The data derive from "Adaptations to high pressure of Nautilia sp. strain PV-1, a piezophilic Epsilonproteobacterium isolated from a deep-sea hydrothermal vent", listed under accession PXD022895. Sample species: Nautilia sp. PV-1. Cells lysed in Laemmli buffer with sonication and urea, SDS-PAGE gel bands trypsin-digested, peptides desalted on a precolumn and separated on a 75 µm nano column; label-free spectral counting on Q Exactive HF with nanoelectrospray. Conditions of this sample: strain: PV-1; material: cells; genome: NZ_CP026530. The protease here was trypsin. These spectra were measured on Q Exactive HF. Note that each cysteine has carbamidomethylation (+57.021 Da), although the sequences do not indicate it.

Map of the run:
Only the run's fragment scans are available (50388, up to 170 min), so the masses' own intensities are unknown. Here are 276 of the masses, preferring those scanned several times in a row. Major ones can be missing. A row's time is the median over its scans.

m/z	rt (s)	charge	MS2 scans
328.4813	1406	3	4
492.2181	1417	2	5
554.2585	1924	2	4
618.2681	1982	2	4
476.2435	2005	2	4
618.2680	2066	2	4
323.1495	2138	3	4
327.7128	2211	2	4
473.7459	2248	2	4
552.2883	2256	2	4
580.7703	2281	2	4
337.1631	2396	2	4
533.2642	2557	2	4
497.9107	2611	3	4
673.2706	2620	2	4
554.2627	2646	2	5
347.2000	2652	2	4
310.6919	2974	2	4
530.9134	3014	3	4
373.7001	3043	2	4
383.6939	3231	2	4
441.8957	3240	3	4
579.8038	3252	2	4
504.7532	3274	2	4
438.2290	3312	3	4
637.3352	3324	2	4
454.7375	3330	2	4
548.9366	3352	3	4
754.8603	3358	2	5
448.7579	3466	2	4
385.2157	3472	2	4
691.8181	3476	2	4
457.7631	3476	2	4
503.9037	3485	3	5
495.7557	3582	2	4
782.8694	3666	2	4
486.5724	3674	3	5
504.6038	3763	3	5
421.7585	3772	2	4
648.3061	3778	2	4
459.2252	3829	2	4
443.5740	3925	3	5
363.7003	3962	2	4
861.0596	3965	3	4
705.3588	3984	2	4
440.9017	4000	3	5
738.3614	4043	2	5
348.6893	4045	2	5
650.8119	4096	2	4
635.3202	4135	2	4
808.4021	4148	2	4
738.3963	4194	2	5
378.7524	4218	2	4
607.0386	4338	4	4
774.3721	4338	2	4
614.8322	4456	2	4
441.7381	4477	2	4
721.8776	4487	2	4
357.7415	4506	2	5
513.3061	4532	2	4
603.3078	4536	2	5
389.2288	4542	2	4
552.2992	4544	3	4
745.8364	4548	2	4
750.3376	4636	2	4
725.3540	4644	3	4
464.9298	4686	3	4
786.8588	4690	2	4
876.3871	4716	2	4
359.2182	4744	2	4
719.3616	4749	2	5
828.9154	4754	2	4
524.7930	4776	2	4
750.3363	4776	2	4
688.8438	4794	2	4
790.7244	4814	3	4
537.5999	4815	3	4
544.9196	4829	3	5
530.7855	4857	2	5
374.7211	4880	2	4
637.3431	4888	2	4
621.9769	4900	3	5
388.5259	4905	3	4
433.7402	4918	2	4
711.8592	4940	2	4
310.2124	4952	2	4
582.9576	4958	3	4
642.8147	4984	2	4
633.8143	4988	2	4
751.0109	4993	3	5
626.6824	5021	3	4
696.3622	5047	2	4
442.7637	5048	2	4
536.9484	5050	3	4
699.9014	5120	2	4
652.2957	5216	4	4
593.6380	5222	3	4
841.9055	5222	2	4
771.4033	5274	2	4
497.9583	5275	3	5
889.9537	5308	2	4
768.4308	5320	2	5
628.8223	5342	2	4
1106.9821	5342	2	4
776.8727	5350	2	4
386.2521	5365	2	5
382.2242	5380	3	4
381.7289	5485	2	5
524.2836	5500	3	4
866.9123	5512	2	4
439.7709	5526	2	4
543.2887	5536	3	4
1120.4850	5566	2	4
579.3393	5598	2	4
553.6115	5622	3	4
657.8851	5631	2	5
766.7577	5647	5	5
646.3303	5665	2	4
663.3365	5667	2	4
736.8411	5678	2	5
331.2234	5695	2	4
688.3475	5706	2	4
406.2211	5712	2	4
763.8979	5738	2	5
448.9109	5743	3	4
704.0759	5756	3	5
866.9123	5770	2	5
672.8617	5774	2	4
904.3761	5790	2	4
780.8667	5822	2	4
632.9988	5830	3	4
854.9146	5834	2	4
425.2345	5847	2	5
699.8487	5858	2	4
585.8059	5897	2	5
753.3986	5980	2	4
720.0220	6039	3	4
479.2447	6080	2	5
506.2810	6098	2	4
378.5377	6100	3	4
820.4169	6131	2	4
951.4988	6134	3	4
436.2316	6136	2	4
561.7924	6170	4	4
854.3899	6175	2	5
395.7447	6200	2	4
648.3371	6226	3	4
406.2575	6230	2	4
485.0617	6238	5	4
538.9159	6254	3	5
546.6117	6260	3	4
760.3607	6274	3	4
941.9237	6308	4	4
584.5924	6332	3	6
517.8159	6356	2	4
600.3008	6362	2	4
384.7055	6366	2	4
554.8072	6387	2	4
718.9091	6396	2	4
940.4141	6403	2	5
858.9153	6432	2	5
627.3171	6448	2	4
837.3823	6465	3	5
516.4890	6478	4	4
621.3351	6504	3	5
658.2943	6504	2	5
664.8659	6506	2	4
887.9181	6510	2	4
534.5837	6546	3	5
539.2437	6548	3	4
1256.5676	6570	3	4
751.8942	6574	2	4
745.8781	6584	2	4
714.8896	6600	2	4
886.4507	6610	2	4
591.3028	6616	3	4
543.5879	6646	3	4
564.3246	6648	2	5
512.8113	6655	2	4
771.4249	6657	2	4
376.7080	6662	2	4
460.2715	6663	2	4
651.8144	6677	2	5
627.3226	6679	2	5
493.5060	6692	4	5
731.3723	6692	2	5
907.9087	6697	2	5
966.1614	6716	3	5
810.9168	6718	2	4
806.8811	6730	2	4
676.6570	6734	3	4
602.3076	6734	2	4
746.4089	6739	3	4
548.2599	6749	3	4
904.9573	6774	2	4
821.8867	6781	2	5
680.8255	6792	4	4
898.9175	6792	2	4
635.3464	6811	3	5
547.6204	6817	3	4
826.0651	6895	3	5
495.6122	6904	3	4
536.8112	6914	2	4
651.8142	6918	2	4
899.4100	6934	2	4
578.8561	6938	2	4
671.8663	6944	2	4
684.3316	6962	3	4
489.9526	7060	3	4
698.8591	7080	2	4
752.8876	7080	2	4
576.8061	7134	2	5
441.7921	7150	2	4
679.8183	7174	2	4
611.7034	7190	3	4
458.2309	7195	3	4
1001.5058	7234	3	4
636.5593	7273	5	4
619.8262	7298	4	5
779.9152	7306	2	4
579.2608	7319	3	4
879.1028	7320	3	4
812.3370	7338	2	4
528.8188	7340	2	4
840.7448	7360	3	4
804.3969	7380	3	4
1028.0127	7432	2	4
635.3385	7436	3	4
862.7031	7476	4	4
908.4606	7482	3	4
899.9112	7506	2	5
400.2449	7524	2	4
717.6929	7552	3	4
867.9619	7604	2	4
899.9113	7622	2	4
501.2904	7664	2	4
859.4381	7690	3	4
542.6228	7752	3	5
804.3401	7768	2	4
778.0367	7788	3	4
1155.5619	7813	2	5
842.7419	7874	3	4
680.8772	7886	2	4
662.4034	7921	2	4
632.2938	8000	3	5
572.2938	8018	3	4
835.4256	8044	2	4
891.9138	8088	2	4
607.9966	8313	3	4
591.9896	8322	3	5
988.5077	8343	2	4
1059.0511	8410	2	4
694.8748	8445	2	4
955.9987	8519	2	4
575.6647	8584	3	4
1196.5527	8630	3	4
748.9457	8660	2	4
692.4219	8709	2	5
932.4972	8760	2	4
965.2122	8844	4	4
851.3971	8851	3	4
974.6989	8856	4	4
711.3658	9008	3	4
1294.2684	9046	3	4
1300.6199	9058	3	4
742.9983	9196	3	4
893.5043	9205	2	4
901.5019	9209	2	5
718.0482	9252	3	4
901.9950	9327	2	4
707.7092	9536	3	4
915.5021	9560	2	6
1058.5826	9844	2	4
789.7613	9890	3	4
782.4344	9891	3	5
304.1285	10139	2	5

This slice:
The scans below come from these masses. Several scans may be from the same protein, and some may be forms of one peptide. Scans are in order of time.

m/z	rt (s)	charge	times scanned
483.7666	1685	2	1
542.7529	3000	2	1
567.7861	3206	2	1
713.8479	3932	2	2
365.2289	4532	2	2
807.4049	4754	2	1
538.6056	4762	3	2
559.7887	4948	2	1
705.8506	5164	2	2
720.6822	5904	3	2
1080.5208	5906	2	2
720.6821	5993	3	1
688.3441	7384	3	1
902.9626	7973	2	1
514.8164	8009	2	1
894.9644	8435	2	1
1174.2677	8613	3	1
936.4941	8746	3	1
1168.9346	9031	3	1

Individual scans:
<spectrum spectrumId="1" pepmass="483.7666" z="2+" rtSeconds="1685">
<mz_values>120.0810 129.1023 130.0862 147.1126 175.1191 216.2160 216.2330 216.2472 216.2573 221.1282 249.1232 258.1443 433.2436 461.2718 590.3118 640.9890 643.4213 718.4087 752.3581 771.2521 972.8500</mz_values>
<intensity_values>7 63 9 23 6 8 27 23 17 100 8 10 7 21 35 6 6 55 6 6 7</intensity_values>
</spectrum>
Suggested sequence: TFKESVQK, very likely
Source protein: Carbamoyl phosphate synthase large chain (carB, B9L7I5, Nautilia profundicola)
Matched peaks: 120.0810 [imm. F]; 129.1023 [y(1)-H2O]; 130.0862 [y(1)-NH3]; 147.1126 [y(1)]; 221.1282 [a(2)]; 249.1232 [b(2)]; 258.1443 [y(2)-NH3]; 433.2436 [y(7)++]; 461.2718 [y(4)]; 590.3118 [y(5)]; 718.4087 [y(6)]

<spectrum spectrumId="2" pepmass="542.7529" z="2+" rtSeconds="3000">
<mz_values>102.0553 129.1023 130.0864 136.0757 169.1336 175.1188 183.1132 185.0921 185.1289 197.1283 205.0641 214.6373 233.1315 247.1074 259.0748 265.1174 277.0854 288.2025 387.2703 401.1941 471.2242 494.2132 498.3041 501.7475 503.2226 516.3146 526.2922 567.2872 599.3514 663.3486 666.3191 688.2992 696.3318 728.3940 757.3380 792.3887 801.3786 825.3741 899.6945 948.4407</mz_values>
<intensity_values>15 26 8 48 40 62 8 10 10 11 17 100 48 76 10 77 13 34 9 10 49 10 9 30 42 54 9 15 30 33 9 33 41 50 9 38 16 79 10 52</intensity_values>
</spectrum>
Suggested sequence: EYEM(+15.99)EVIR, near certain
Source protein: Carbamoyl phosphate synthase large chain (carB, B9L7I5, Nautilia profundicola)
Matched peaks: 102.0553 [a(1)]; 136.0757 [imm. Y]; 175.1188 [y(1)]; 265.1174 [a(2)]; 288.2025 [y(2)]; 387.2703 [y(3)]; 498.3041 [y(4)-H2O]; 516.3146 [y(4)]; 599.3514 [y(5)-CH4SO]; 663.3486 [y(5)]; 728.3940 [y(6)-CH4SO]; 792.3887 [y(6)]

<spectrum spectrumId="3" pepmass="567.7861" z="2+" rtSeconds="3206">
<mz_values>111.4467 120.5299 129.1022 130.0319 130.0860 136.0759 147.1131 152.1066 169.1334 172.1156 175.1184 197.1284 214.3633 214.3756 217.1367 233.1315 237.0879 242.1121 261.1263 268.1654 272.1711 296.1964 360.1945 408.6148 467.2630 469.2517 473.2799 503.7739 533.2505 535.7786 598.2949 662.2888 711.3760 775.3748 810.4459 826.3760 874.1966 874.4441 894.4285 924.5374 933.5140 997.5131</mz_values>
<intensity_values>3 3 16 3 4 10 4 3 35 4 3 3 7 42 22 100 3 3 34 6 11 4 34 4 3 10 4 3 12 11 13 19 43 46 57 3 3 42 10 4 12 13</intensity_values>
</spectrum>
Suggested sequence: M(+15.99)IVIEM(+15.99)NPR, near certain
Source protein: Carbamoyl phosphate synthase large chain (carB, B9L7I5, Nautilia profundicola)
Matched peaks: 175.1184 [y(1)]; 197.1284 [b(2)-CH4SO]; 233.1315 [a(2)]; 261.1263 [b(2)]; 272.1711 [y(2)]; 296.1964 [b(3)-CH4SO]; 360.1945 [b(3)]; 469.2517 [y(4)-CH4SO]; 473.2799 [b(4)]; 533.2505 [y(4)]; 598.2949 [y(5)-CH4SO]; 662.2888 [y(5)]; 711.3760 [y(6)-CH4SO]; 775.3748 [y(6)]; 810.4459 [y(7)-CH4SO]; 874.4441 [y(7)]

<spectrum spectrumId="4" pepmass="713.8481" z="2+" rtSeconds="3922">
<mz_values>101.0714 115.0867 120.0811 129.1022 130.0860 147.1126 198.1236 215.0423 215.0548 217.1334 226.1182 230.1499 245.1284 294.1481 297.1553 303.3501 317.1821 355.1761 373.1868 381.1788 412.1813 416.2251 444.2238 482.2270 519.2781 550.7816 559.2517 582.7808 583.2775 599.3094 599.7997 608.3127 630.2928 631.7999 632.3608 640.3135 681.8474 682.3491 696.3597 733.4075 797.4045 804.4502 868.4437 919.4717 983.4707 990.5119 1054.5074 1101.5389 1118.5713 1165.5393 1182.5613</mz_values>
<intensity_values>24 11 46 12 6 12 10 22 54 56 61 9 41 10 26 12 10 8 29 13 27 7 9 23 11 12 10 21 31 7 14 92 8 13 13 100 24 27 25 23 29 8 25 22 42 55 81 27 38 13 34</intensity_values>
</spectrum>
Suggested sequence: FPQADATLTTSM(+15.99)K, near certain
Source protein: Carbamoyl phosphate synthase large chain (carB, B9L7I5, Nautilia profundicola)
Matched peaks: 101.0714 [imm. Q]; 120.0811 [imm. F]; 129.1022 [y(1)-H2O]; 130.0860 [y(1)-NH3]; 147.1126 [y(1)]; 198.1236 [int. PQ-CO]; 217.1334 [a(2)]; 226.1182 [int. PQ]; 230.1499 [y(2)-CH4SO]; 245.1284 [b(2)]; 294.1481 [y(2)]; 297.1553 [int. PQA]; 317.1821 [y(3)-CH4SO]; 355.1761 [b(3)-H2O]; 373.1868 [b(3)]; 381.1788 [y(3)]; 412.1813 [int. PQAD]; 444.2238 [b(4)]; 482.2270 [y(4)]; 519.2781 [y(5)-CH4SO]; 559.2517 [b(5)]; 582.7808 [y(11)-H2O++]; 583.2775 [y(5)]; 608.3127 [y(12)-CH4SO++]; 630.2928 [b(6)]; 631.7999 [y(12)-NH3++]; 632.3608 [y(6)-CH4SO]; 640.3135 [y(12)++]; 681.8474 [precursor-CH4SO++]; 682.3491 [precursor-CH4SO++ isotope]; 696.3597 [y(6)]; 733.4075 [y(7)-CH4SO]; 797.4045 [y(7)]; 804.4502 [y(8)-CH4SO]; 868.4437 [y(8)]; 919.4717 [y(9)-CH4SO]; 983.4707 [y(9)]; 990.5119 [y(10)-CH4SO]; 1054.5074 [y(10)]; 1118.5713 [y(11)-CH4SO]; 1165.5393 [y(11)-NH3]; 1182.5613 [y(11)]

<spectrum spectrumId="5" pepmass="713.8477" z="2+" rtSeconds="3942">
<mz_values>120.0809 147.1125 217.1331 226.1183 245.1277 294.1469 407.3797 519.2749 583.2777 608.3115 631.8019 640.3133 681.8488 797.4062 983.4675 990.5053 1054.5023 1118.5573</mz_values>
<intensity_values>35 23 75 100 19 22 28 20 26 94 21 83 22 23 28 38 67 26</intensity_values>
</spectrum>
The same precursor as scan 4 and at about the same time. Recurring here: that scan's b(2), y(1), y(2), y(5), y(7), y(9), y(10) and y(12)++.
Suggested sequence: FPQADATLTTSM(+15.99)K, near certain
Source protein: Carbamoyl phosphate synthase large chain (carB, B9L7I5, Nautilia profundicola)
Matched peaks: 120.0809 [imm. F]; 147.1125 [y(1)]; 217.1331 [a(2)]; 226.1183 [int. PQ]; 245.1277 [b(2)]; 294.1469 [y(2)]; 519.2749 [y(5)-CH4SO]; 583.2777 [y(5)]; 608.3115 [y(12)-CH4SO++]; 631.8019 [y(12)-NH3++]; 640.3133 [y(12)++]; 681.8488 [precursor-CH4SO++]; 797.4062 [y(7)]; 983.4675 [y(9)]; 990.5053 [y(10)-CH4SO]; 1054.5023 [y(10)]

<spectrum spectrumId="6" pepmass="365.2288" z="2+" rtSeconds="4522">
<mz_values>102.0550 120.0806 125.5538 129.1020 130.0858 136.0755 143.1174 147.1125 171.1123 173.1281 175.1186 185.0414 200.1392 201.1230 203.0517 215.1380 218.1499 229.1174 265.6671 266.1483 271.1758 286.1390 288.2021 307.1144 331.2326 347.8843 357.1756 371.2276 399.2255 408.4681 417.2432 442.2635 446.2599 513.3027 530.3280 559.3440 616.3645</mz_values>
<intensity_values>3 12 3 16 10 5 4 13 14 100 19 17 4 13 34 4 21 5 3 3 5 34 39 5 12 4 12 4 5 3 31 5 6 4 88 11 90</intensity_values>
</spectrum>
Suggested sequence: IGLDLAK, near certain
Source protein: Carbamoyl phosphate synthase large chain (carB, B9L7I5, Nautilia profundicola)
Matched peaks: 129.1020 [y(1)-H2O]; 130.0858 [y(1)-NH3]; 143.1174 [a(2)]; 147.1125 [y(1)]; 171.1123 [b(2)]; 200.1392 [y(2)-H2O]; 201.1230 [y(2)-NH3]; 218.1499 [y(2)]; 286.1390 [int. GLD]; 331.2326 [y(3)]; 371.2276 [a(4)]; 399.2255 [b(4)]; 446.2599 [y(4)]; 559.3440 [y(5)]; 616.3645 [y(6)]

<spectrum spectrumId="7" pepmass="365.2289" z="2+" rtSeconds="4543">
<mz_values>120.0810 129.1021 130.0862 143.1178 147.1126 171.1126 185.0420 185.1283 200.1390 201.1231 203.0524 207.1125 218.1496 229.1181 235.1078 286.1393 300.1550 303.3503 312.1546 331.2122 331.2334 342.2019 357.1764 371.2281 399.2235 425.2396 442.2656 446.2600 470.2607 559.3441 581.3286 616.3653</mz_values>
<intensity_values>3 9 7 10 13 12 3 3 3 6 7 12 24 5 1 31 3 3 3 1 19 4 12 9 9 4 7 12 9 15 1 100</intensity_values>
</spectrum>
The same precursor as scan 6 and at about the same time. Shared peaks include scan 6's b(2), b(4), y(1), y(2), y(3), y(4), y(5) and y(6).
Suggested sequence: IGLDLAK, near certain
Source protein: Carbamoyl phosphate synthase large chain (carB, B9L7I5, Nautilia profundicola)
Matched peaks: 129.1021 [y(1)-H2O]; 130.0862 [y(1)-NH3]; 143.1178 [a(2)]; 147.1126 [y(1)]; 171.1126 [b(2)]; 185.1283 [int. LA]; 200.1390 [y(2)-H2O]; 201.1231 [y(2)-NH3]; 218.1496 [y(2)]; 229.1181 [int. LD]; 286.1393 [int. GLD]; 300.1550 [int. DLA]; 331.2334 [y(3)]; 342.2019 [int. LDL]; 371.2281 [a(4)]; 399.2235 [b(4)]; 446.2600 [y(4)]; 559.3441 [y(5)]; 616.3653 [y(6)]

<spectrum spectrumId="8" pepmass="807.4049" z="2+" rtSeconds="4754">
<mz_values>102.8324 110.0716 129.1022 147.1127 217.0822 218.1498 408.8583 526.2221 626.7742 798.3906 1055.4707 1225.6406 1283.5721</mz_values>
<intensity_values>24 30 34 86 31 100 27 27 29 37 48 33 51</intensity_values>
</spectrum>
Suggested sequence: SETAHTLDEAVEIAK, near certain
Source protein: Carbamoyl phosphate synthase large chain (carB, B9L7I5, Nautilia profundicola)
Matched peaks: 110.0716 [imm. H]; 129.1022 [y(1)-H2O]; 147.1127 [y(1)]; 217.0822 [b(2)]; 218.1498 [y(2)]; 526.2221 [b(5)]; 798.3906 [precursor-H2O++]; 1055.4707 [b(10)]; 1225.6406 [y(11)]; 1283.5721 [b(12)]

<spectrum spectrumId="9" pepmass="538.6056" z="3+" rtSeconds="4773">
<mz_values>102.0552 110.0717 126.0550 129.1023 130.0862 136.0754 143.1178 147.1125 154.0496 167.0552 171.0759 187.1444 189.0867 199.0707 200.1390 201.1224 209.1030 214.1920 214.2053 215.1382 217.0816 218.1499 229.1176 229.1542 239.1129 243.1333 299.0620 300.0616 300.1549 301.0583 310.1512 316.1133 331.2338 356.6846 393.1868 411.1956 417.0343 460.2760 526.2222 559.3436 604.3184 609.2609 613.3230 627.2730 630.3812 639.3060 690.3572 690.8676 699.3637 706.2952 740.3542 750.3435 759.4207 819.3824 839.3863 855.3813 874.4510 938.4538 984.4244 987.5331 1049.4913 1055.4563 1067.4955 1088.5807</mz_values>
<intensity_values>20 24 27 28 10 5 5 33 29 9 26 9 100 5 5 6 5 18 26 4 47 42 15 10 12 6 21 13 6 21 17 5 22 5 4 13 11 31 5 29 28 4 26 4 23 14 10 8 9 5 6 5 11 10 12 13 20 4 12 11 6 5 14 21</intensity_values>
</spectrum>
The same neutral mass as scan 8, in a different charge state and at about the same time. Shared peaks include scan 8's b(2), b(5), b(10), y(1) and y(2).
Suggested sequence: SETAHTLDEAVEIAK, near certain
Source protein: Carbamoyl phosphate synthase large chain (carB, B9L7I5, Nautilia profundicola)
Matched peaks: 102.0552 [imm. E]; 110.0717 [imm. H]; 129.1023 [y(1)-H2O]; 130.0862 [y(1)-NH3]; 147.1125 [y(1)]; 187.1444 [int. TL-CO]; 189.0867 [a(2)]; 199.0707 [b(2)-H2O]; 200.1390 [y(2)-H2O]; 201.1224 [y(2)-NH3]; 209.1030 [int. AH]; 215.1382 [int. TL]; 217.0816 [b(2)]; 218.1499 [y(2)]; 229.1176 [int. LD]; 239.1129 [int. HT]; 243.1333 [int. EI]; 300.1549 [int. EAV]; 310.1512 [int. TAH]; 316.1133 [int. DEA]; 331.2338 [y(3)]; 411.1956 [int. TAHT]; 460.2760 [y(4)]; 526.2222 [b(5)]; 559.3436 [y(5)]; 604.3184 [y(11)-H2O++]; 609.2609 [b(6)-H2O]; 613.3230 [y(11)++]; 627.2730 [b(6)]; 630.3812 [y(6)]; 690.3572 [y(13)-H2O++]; 699.3637 [y(13)++]; 740.3542 [b(7)]; 759.4207 [y(7)]; 855.3813 [b(8)]; 874.4510 [y(8)]; 984.4244 [b(9)]; 987.5331 [y(9)]; 1055.4563 [b(10)]; 1088.5807 [y(10)]

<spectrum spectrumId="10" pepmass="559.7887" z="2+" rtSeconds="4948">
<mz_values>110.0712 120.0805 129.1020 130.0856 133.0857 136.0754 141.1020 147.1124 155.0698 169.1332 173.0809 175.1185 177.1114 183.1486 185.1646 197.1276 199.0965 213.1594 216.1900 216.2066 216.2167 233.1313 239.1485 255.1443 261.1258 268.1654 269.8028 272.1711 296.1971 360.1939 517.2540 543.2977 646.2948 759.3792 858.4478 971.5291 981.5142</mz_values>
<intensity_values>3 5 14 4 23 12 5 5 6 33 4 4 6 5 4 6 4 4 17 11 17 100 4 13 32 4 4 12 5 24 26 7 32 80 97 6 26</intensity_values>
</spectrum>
Relative to scan 3, the neutral mass is about 15.99 Da lighter. Shared peaks include scan 3's b(2), b(3), y(1) and y(2). Shifted by that mass: scan 3's y(4) to 517.2540, y(5) to 646.2948, y(6) to 759.3792, y(7) to 858.4478.
Suggested sequence: M(+15.99)IVIEMNPR, near certain
Source protein: Carbamoyl phosphate synthase large chain (carB, B9L7I5, Nautilia profundicola)
Matched peaks: 175.1185 [y(1)]; 185.1646 [int. IV-CO]; 197.1276 [b(2)-CH4SO]; 213.1594 [int. IV]; 233.1313 [a(2)]; 255.1443 [y(2)-NH3]; 261.1258 [b(2)]; 272.1711 [y(2)]; 296.1971 [b(3)-CH4SO]; 360.1939 [b(3)]; 517.2540 [y(4)]; 646.2948 [y(5)]; 759.3792 [y(6)]; 858.4478 [y(7)]; 971.5291 [y(8)]

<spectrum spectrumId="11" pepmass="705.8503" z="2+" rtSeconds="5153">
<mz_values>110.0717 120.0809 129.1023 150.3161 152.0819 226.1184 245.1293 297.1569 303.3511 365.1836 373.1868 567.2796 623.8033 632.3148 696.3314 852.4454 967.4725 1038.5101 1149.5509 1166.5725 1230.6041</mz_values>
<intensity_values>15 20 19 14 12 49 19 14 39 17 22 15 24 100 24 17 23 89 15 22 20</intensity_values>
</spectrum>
Compared with scan 5, this peptide measures about 15.99 Da lighter. Recurring here: that scan's b(2). Shifted by that mass, divided by the ion's charge: that scan's y(5) to 567.2796, y(9) to 967.4725, y(10) to 1038.5101, y(12)++ to 632.3148.
Suggested sequence: FPQADATLTTSMK, near certain
Source protein: Carbamoyl phosphate synthase large chain (carB, B9L7I5, Nautilia profundicola)
Matched peaks: 120.0809 [imm. F]; 129.1023 [y(1)-H2O]; 226.1184 [int. PQ]; 245.1293 [b(2)]; 297.1569 [int. PQA]; 365.1836 [y(3)]; 373.1868 [b(3)]; 567.2796 [y(5)]; 623.8033 [y(12)-NH3++]; 632.3148 [y(12)++]; 852.4454 [y(8)]; 967.4725 [y(9)]; 1038.5101 [y(10)]; 1149.5509 [y(11)-NH3]; 1166.5725 [y(11)]

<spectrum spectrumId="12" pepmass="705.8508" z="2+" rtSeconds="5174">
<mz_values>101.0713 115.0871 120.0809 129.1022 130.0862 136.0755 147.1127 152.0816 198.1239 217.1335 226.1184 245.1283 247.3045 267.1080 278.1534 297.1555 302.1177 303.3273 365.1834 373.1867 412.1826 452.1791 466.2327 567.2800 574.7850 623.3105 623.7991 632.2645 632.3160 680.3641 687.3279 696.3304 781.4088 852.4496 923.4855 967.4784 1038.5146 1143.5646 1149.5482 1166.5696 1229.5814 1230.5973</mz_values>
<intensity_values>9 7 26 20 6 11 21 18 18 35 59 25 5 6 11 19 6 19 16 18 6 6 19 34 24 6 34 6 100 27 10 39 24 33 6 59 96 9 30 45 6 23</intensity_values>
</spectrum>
Same precursor as scan 11 and at about the same time. Recurring here: that scan's b(3), y(3), y(5), y(8), y(9), y(10), y(11) and y(12)++.
Suggested sequence: FPQADATLTTSMK, near certain
Source protein: Carbamoyl phosphate synthase large chain (carB, B9L7I5, Nautilia profundicola)
Matched peaks: 101.0713 [imm. Q]; 120.0809 [imm. F]; 129.1022 [y(1)-H2O]; 130.0862 [y(1)-NH3]; 147.1127 [y(1)]; 198.1239 [int. PQ-CO]; 217.1335 [a(2)]; 226.1184 [int. PQ]; 245.1283 [b(2)]; 278.1534 [y(2)]; 297.1555 [int. PQA]; 365.1834 [y(3)]; 373.1867 [b(3)]; 412.1826 [int. PQAD]; 466.2327 [y(4)]; 567.2800 [y(5)]; 574.7850 [y(11)-H2O++]; 623.3105 [y(12)-H2O++]; 623.7991 [y(12)-NH3++]; 632.3160 [y(12)++]; 680.3641 [y(6)]; 781.4088 [y(7)]; 852.4496 [y(8)]; 967.4784 [y(9)]; 1038.5146 [y(10)]; 1149.5482 [y(11)-NH3]; 1166.5696 [y(11)]

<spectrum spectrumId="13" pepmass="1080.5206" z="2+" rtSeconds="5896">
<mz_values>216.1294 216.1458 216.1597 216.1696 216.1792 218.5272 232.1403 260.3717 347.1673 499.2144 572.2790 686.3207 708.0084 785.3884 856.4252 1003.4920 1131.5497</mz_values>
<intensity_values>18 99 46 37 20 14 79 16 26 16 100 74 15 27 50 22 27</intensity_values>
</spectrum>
Suggested sequence: EIGVDTGGSNVQFAVNPENGR, very likely
Source protein: Carbamoyl phosphate synthase large chain (carB, B9L7I5, Nautilia profundicola)
Matched peaks: 232.1403 [y(2)]; 572.2790 [y(5)]; 686.3207 [y(6)]; 785.3884 [y(7)]; 856.4252 [y(8)]; 1003.4920 [y(9)]; 1131.5497 [y(10)]

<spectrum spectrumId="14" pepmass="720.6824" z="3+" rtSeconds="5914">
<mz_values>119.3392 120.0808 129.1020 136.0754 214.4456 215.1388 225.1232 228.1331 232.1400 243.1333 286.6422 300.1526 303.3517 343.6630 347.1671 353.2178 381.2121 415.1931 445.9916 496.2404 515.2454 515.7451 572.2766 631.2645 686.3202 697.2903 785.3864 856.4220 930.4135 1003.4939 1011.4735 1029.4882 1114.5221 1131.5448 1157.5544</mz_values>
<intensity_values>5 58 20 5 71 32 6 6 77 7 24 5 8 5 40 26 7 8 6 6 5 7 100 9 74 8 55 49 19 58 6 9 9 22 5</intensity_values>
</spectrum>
Same neutral mass as scan 13, at another charge and at about the same time. The peaks in common include scan 13's y(2), y(5), y(6), y(7), y(8), y(9) and y(10).
Suggested sequence: EIGVDTGGSNVQFAVNPENGR, near certain
Source protein: Carbamoyl phosphate synthase large chain (carB, B9L7I5, Nautilia profundicola)
Matched peaks: 120.0808 [imm. F]; 215.1388 [a(2)]; 225.1232 [b(2)-H2O]; 228.1331 [int. VQ]; 232.1400 [y(2)]; 243.1333 [b(2)]; 286.6422 [y(5)++]; 300.1526 [b(3)]; 343.6630 [y(6)++]; 381.2121 [b(4)-H2O]; 496.2404 [b(5)-H2O]; 572.2766 [y(5)]; 686.3202 [y(6)]; 785.3864 [y(7)]; 856.4220 [y(8)]; 930.4135 [b(10)]; 1003.4939 [y(9)]; 1011.4735 [b(11)-H2O]; 1029.4882 [b(11)]; 1114.5221 [y(10)-NH3]; 1131.5448 [y(10)]

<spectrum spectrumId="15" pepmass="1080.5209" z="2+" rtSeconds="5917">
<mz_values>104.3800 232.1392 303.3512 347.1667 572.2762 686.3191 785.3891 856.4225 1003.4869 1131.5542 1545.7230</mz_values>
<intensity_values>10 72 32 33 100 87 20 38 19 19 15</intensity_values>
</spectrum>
Same precursor as scan 13 and at about the same time. The peaks in common include that scan's y(2), y(5), y(6), y(7), y(8), y(9) and y(10).
Suggested sequence: EIGVDTGGSNVQFAVNPENGR, very likely
Source protein: Carbamoyl phosphate synthase large chain (carB, B9L7I5, Nautilia profundicola)
Matched peaks: 232.1392 [y(2)]; 347.1667 [int. QFA]; 572.2762 [y(5)]; 686.3191 [y(6)]; 785.3891 [y(7)]; 856.4225 [y(8)]; 1003.4869 [y(9)]; 1131.5542 [y(10)]; 1545.7230 [y(15)]

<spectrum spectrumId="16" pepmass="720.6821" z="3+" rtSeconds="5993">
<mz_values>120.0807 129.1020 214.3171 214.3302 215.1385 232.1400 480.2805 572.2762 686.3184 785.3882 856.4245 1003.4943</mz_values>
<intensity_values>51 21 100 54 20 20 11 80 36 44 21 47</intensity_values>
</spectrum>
Same precursor as scan 14. The peaks in common include that scan's y(2), y(5), y(6), y(7), y(8) and y(9).
Suggested sequence: EIGVDTGGSNVQFAVNPENGR, very likely
Source protein: Carbamoyl phosphate synthase large chain (carB, B9L7I5, Nautilia profundicola)
Matched peaks: 120.0807 [imm. F]; 215.1385 [a(2)]; 232.1400 [y(2)]; 572.2762 [y(5)]; 686.3184 [y(6)]; 785.3882 [y(7)]; 856.4245 [y(8)]; 1003.4943 [y(9)]

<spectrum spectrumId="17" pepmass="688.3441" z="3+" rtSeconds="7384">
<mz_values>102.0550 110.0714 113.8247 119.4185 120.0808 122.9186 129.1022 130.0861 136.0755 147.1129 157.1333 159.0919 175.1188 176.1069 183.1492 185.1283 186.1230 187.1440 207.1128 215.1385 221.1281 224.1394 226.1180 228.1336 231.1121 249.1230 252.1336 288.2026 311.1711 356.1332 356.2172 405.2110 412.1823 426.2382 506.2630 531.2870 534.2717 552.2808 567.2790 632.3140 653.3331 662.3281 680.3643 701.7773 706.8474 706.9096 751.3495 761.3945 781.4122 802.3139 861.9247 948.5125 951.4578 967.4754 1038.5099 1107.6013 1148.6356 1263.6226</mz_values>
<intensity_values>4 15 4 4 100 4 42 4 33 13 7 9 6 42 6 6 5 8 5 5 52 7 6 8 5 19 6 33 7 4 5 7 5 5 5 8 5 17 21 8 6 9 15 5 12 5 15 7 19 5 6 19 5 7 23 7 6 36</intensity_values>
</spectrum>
Against scan 12, this peptide measures about 652.32 Da heavier. Recurring here: that scan's y(1), y(5), y(6), y(7), y(9), y(10) and y(12)++.
Suggested sequence: FTFEKFPQADATLTTSMK, near certain
Source protein: Carbamoyl phosphate synthase large chain (carB, B9L7I5, Nautilia profundicola)
Matched peaks: 102.0550 [imm. E]; 120.0808 [imm. F]; 129.1022 [y(1)-H2O]; 130.0861 [y(1)-NH3]; 147.1129 [y(1)]; 187.1440 [int. TL-CO]; 215.1385 [int. TL]; 221.1281 [a(2)]; 226.1180 [int. PQ]; 231.1121 [b(2)-H2O]; 249.1230 [b(2)]; 405.2110 [int. FEK]; 412.1823 [int. PQAD]; 506.2630 [int. TFEK]; 552.2808 [int. FEKF]; 567.2790 [y(5)]; 632.3140 [y(12)++]; 653.3331 [b(5)]; 680.3643 [y(6)]; 781.4122 [y(7)]; 967.4754 [y(9)]; 1038.5099 [y(10)]; 1263.6226 [y(12)]

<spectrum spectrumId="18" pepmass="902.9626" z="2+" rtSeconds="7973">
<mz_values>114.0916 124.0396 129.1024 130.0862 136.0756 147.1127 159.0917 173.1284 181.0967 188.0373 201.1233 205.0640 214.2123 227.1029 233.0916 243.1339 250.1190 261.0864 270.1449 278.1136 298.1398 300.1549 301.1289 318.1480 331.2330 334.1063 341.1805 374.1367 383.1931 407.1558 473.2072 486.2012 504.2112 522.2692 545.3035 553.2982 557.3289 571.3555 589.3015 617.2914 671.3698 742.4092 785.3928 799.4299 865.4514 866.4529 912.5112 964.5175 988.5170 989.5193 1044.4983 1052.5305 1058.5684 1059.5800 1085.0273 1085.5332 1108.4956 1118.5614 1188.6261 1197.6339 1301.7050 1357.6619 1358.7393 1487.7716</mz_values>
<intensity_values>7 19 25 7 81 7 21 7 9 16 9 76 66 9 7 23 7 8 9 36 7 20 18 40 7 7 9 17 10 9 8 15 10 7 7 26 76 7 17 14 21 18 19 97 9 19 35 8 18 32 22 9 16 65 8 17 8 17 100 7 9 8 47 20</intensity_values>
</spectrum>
Suggested sequence: GM(+15.99)LEGIEFLGANPEAIK, near certain
Source protein: Carbamoyl phosphate synthase large chain (carB, B9L7I5, Nautilia profundicola)
Matched peaks: 129.1024 [y(1)-H2O]; 130.0862 [y(1)-NH3]; 147.1127 [y(1)]; 205.0640 [b(2)]; 227.1029 [int. PE]; 243.1339 [int. LE]; 298.1398 [int. PEA]; 300.1549 [int. LEG]; 318.1480 [b(3)]; 331.2330 [y(3)]; 383.1931 [b(4)-CH4SO]; 486.2012 [b(5)-H2O]; 504.2112 [b(5)]; 553.2982 [b(6)-CH4SO]; 557.3289 [y(5)]; 589.3015 [a(6)]; 617.2914 [b(6)]; 671.3698 [y(6)]; 742.4092 [y(7)]; 799.4299 [y(8)]; 865.4514 [y(16)-H2O++]; 912.5112 [y(9)]; 1059.5800 [y(10)]; 1188.6261 [y(11)]; 1301.7050 [y(12)]; 1358.7393 [y(13)]; 1487.7716 [y(14)]

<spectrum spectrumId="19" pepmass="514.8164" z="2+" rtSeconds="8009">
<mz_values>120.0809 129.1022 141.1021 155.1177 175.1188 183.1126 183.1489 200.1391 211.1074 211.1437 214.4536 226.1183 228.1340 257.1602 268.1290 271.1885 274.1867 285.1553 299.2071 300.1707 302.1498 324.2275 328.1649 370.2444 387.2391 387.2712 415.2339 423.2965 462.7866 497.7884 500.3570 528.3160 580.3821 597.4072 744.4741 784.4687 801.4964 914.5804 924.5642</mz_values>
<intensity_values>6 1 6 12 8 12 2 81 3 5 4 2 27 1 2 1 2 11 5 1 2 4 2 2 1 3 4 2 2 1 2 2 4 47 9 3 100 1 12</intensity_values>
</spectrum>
Suggested sequence: NIGFPLIVR, near certain
Source protein: Carbamoyl phosphate synthase large chain (carB, B9L7I5, Nautilia profundicola)
Matched peaks: 120.0809 [imm. F]; 175.1188 [y(1)]; 183.1489 [int. PL-CO]; 200.1391 [a(2)]; 211.1074 [b(2)-NH3]; 211.1437 [int. PL]; 228.1340 [b(2)]; 257.1602 [a(3)]; 268.1290 [b(3)-NH3]; 274.1867 [y(2)]; 285.1553 [b(3)]; 299.2071 [y(5)++]; 302.1498 [int. GFP]; 324.2275 [int. PLI]; 370.2444 [y(3)-NH3]; 387.2712 [y(3)]; 415.2339 [int. IGFP]; 423.2965 [int. PLIV]; 500.3570 [y(4)]; 580.3821 [y(5)-NH3]; 597.4072 [y(5)]; 744.4741 [y(6)]; 784.4687 [y(7)-NH3]; 801.4964 [y(7)]; 914.5804 [y(8)]

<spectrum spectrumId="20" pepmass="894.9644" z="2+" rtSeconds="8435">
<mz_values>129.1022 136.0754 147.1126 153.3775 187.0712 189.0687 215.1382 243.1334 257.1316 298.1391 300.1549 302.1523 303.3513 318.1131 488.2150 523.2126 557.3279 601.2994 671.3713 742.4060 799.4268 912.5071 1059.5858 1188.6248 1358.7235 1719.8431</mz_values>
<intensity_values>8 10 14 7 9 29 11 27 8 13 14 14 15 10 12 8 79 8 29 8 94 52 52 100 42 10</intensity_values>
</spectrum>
Against scan 18, the neutral mass is about 16.00 Da lighter. The peaks in common include that scan's y(5), y(6), y(7), y(8), y(9), y(10), y(11) and y(13). Moved by the same mass: that scan's b(2) to 189.0687, b(3) to 302.1523, b(5) to 488.2150, b(6) to 601.2994.
Suggested sequence: GMLEGIEFLGANPEAIK, near certain
Source protein: Carbamoyl phosphate synthase large chain (carB, B9L7I5, Nautilia profundicola)
Matched peaks: 129.1022 [y(1)-H2O]; 147.1126 [y(1)]; 187.0712 [int. EG]; 189.0687 [b(2)]; 215.1382 [int. LE-CO]; 243.1334 [int. LE]; 298.1391 [int. PEA]; 300.1549 [int. LEG]; 302.1523 [b(3)]; 488.2150 [b(5)]; 557.3279 [y(5)]; 601.2994 [b(6)]; 671.3713 [y(6)]; 742.4060 [y(7)]; 799.4268 [y(8)]; 912.5071 [y(9)]; 1059.5858 [y(10)]; 1188.6248 [y(11)]; 1358.7235 [y(13)]

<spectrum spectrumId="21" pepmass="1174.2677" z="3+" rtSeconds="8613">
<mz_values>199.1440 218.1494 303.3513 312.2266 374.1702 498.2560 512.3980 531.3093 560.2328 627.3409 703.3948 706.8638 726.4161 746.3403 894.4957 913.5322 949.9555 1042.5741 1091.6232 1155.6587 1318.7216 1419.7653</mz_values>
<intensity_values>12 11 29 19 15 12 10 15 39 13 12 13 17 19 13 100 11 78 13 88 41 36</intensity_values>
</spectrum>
Suggested sequence: VVLVNSNPATIM(+15.99)TDPEFADATYIEPITADVVAK, very likely
Source protein: Carbamoyl phosphate synthase large chain (carB, B9L7I5, Nautilia profundicola)
Matched peaks: 199.1440 [b(2)]; 218.1494 [y(2)]; 312.2266 [b(3)]; 374.1702 [int. PEF]; 498.2560 [int. PITAD]; 531.3093 [y(5)]; 560.2328 [int. PEFAD]; 703.3948 [y(7)]; 726.4161 [b(7)]; 894.4957 [b(9)]; 913.5322 [y(9)]; 1042.5741 [y(10)]; 1155.6587 [y(11)]; 1318.7216 [y(12)]; 1419.7653 [y(13)]

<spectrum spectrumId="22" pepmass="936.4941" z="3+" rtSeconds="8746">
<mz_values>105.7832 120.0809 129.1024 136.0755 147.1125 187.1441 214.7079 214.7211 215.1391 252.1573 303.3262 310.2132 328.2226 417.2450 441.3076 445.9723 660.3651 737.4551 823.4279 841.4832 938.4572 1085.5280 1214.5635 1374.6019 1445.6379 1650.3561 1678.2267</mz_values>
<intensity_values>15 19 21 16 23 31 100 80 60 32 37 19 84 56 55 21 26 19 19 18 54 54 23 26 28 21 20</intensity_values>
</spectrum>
Suggested sequence: TILLIGSGPIVIGQACEFDYSGVQAAK, very likely
Source protein: Carbamoyl phosphate synthase large chain (carB, B9L7I5, Nautilia profundicola)
Matched peaks: 120.0809 [imm. F]; 129.1024 [y(1)-H2O]; 136.0755 [imm. Y]; 147.1125 [y(1)]; 187.1441 [a(2)]; 215.1391 [b(2)]; 310.2132 [b(3)-H2O]; 328.2226 [b(3)]; 417.2450 [y(4)]; 441.3076 [b(4)]; 660.3651 [y(7)]; 737.4551 [b(8)-H2O]; 823.4279 [y(8)]; 938.4572 [y(9)]; 1085.5280 [y(10)]; 1214.5635 [y(11)]; 1374.6019 [y(12)]; 1445.6379 [y(13)]

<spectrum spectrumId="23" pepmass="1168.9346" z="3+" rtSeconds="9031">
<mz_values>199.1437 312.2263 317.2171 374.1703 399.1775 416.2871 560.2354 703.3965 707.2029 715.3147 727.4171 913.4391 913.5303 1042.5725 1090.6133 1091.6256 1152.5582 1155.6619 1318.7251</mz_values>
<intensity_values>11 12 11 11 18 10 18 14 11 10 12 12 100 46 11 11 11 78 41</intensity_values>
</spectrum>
Against scan 21, this peptide measures about 16.00 Da lighter. Shared peaks include scan 21's b(2), b(3), y(7), y(9), y(10), y(11) and y(12).
Suggested sequence: VVLVNSNPATIMTDPEFADATYIEPITADVVAK, very likely
Source protein: Carbamoyl phosphate synthase large chain (carB, B9L7I5, Nautilia profundicola)
Matched peaks: 199.1437 [b(2)]; 312.2263 [b(3)]; 317.2171 [y(3)]; 374.1703 [int. PEF]; 416.2871 [y(4)]; 560.2354 [int. PEFAD]; 703.3965 [y(7)]; 913.5303 [y(9)]; 1042.5725 [y(10)]; 1090.6133 [b(11)-H2O]; 1091.6256 [b(11)-H2O isotope]; 1155.6619 [y(11)]; 1318.7251 [y(12)]

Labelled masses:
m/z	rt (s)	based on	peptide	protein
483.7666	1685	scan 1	TFKESVQK	carB
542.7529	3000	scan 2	EYEM(+15.99)EVIR	carB
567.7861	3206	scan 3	M(+15.99)IVIEM(+15.99)NPR	carB
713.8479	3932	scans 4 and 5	FPQADATLTTSM(+15.99)K	carB
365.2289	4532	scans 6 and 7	IGLDLAK	carB
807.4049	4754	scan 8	SETAHTLDEAVEIAK	carB
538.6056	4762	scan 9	SETAHTLDEAVEIAK	carB
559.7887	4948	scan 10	M(+15.99)IVIEMNPR	carB
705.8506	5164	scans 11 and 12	FPQADATLTTSMK	carB
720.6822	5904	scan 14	EIGVDTGGSNVQFAVNPENGR	carB
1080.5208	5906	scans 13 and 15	EIGVDTGGSNVQFAVNPENGR	carB
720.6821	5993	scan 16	EIGVDTGGSNVQFAVNPENGR	carB
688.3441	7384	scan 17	FTFEKFPQADATLTTSMK	carB
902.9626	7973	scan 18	GM(+15.99)LEGIEFLGANPEAIK	carB
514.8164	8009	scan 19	NIGFPLIVR	carB
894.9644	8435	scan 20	GMLEGIEFLGANPEAIK	carB
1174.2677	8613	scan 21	VVLVNSNPATIM(+15.99)TDPEFADATYIEPITADVVAK	carB
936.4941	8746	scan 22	TILLIGSGPIVIGQACEFDYSGVQAAK	carB
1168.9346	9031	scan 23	VVLVNSNPATIMTDPEFADATYIEPITADVVAK	carB

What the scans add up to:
- Scans 1, 2, 3, 4, 5, 6, 7, 8, 9, 10, 11, 12, 13, 14, 15, 16, 17, 18, 19, 20, 21, 22 and 23: 12 peptides of Carbamoyl phosphate synthase large chain (carB, B9L7I5, Nautilia profundicola). These scans cover residues 9-35, 44-76, 106-122, 137-167, 213-220, 272-301, 358-375 and 386-393 of its 1090 residues.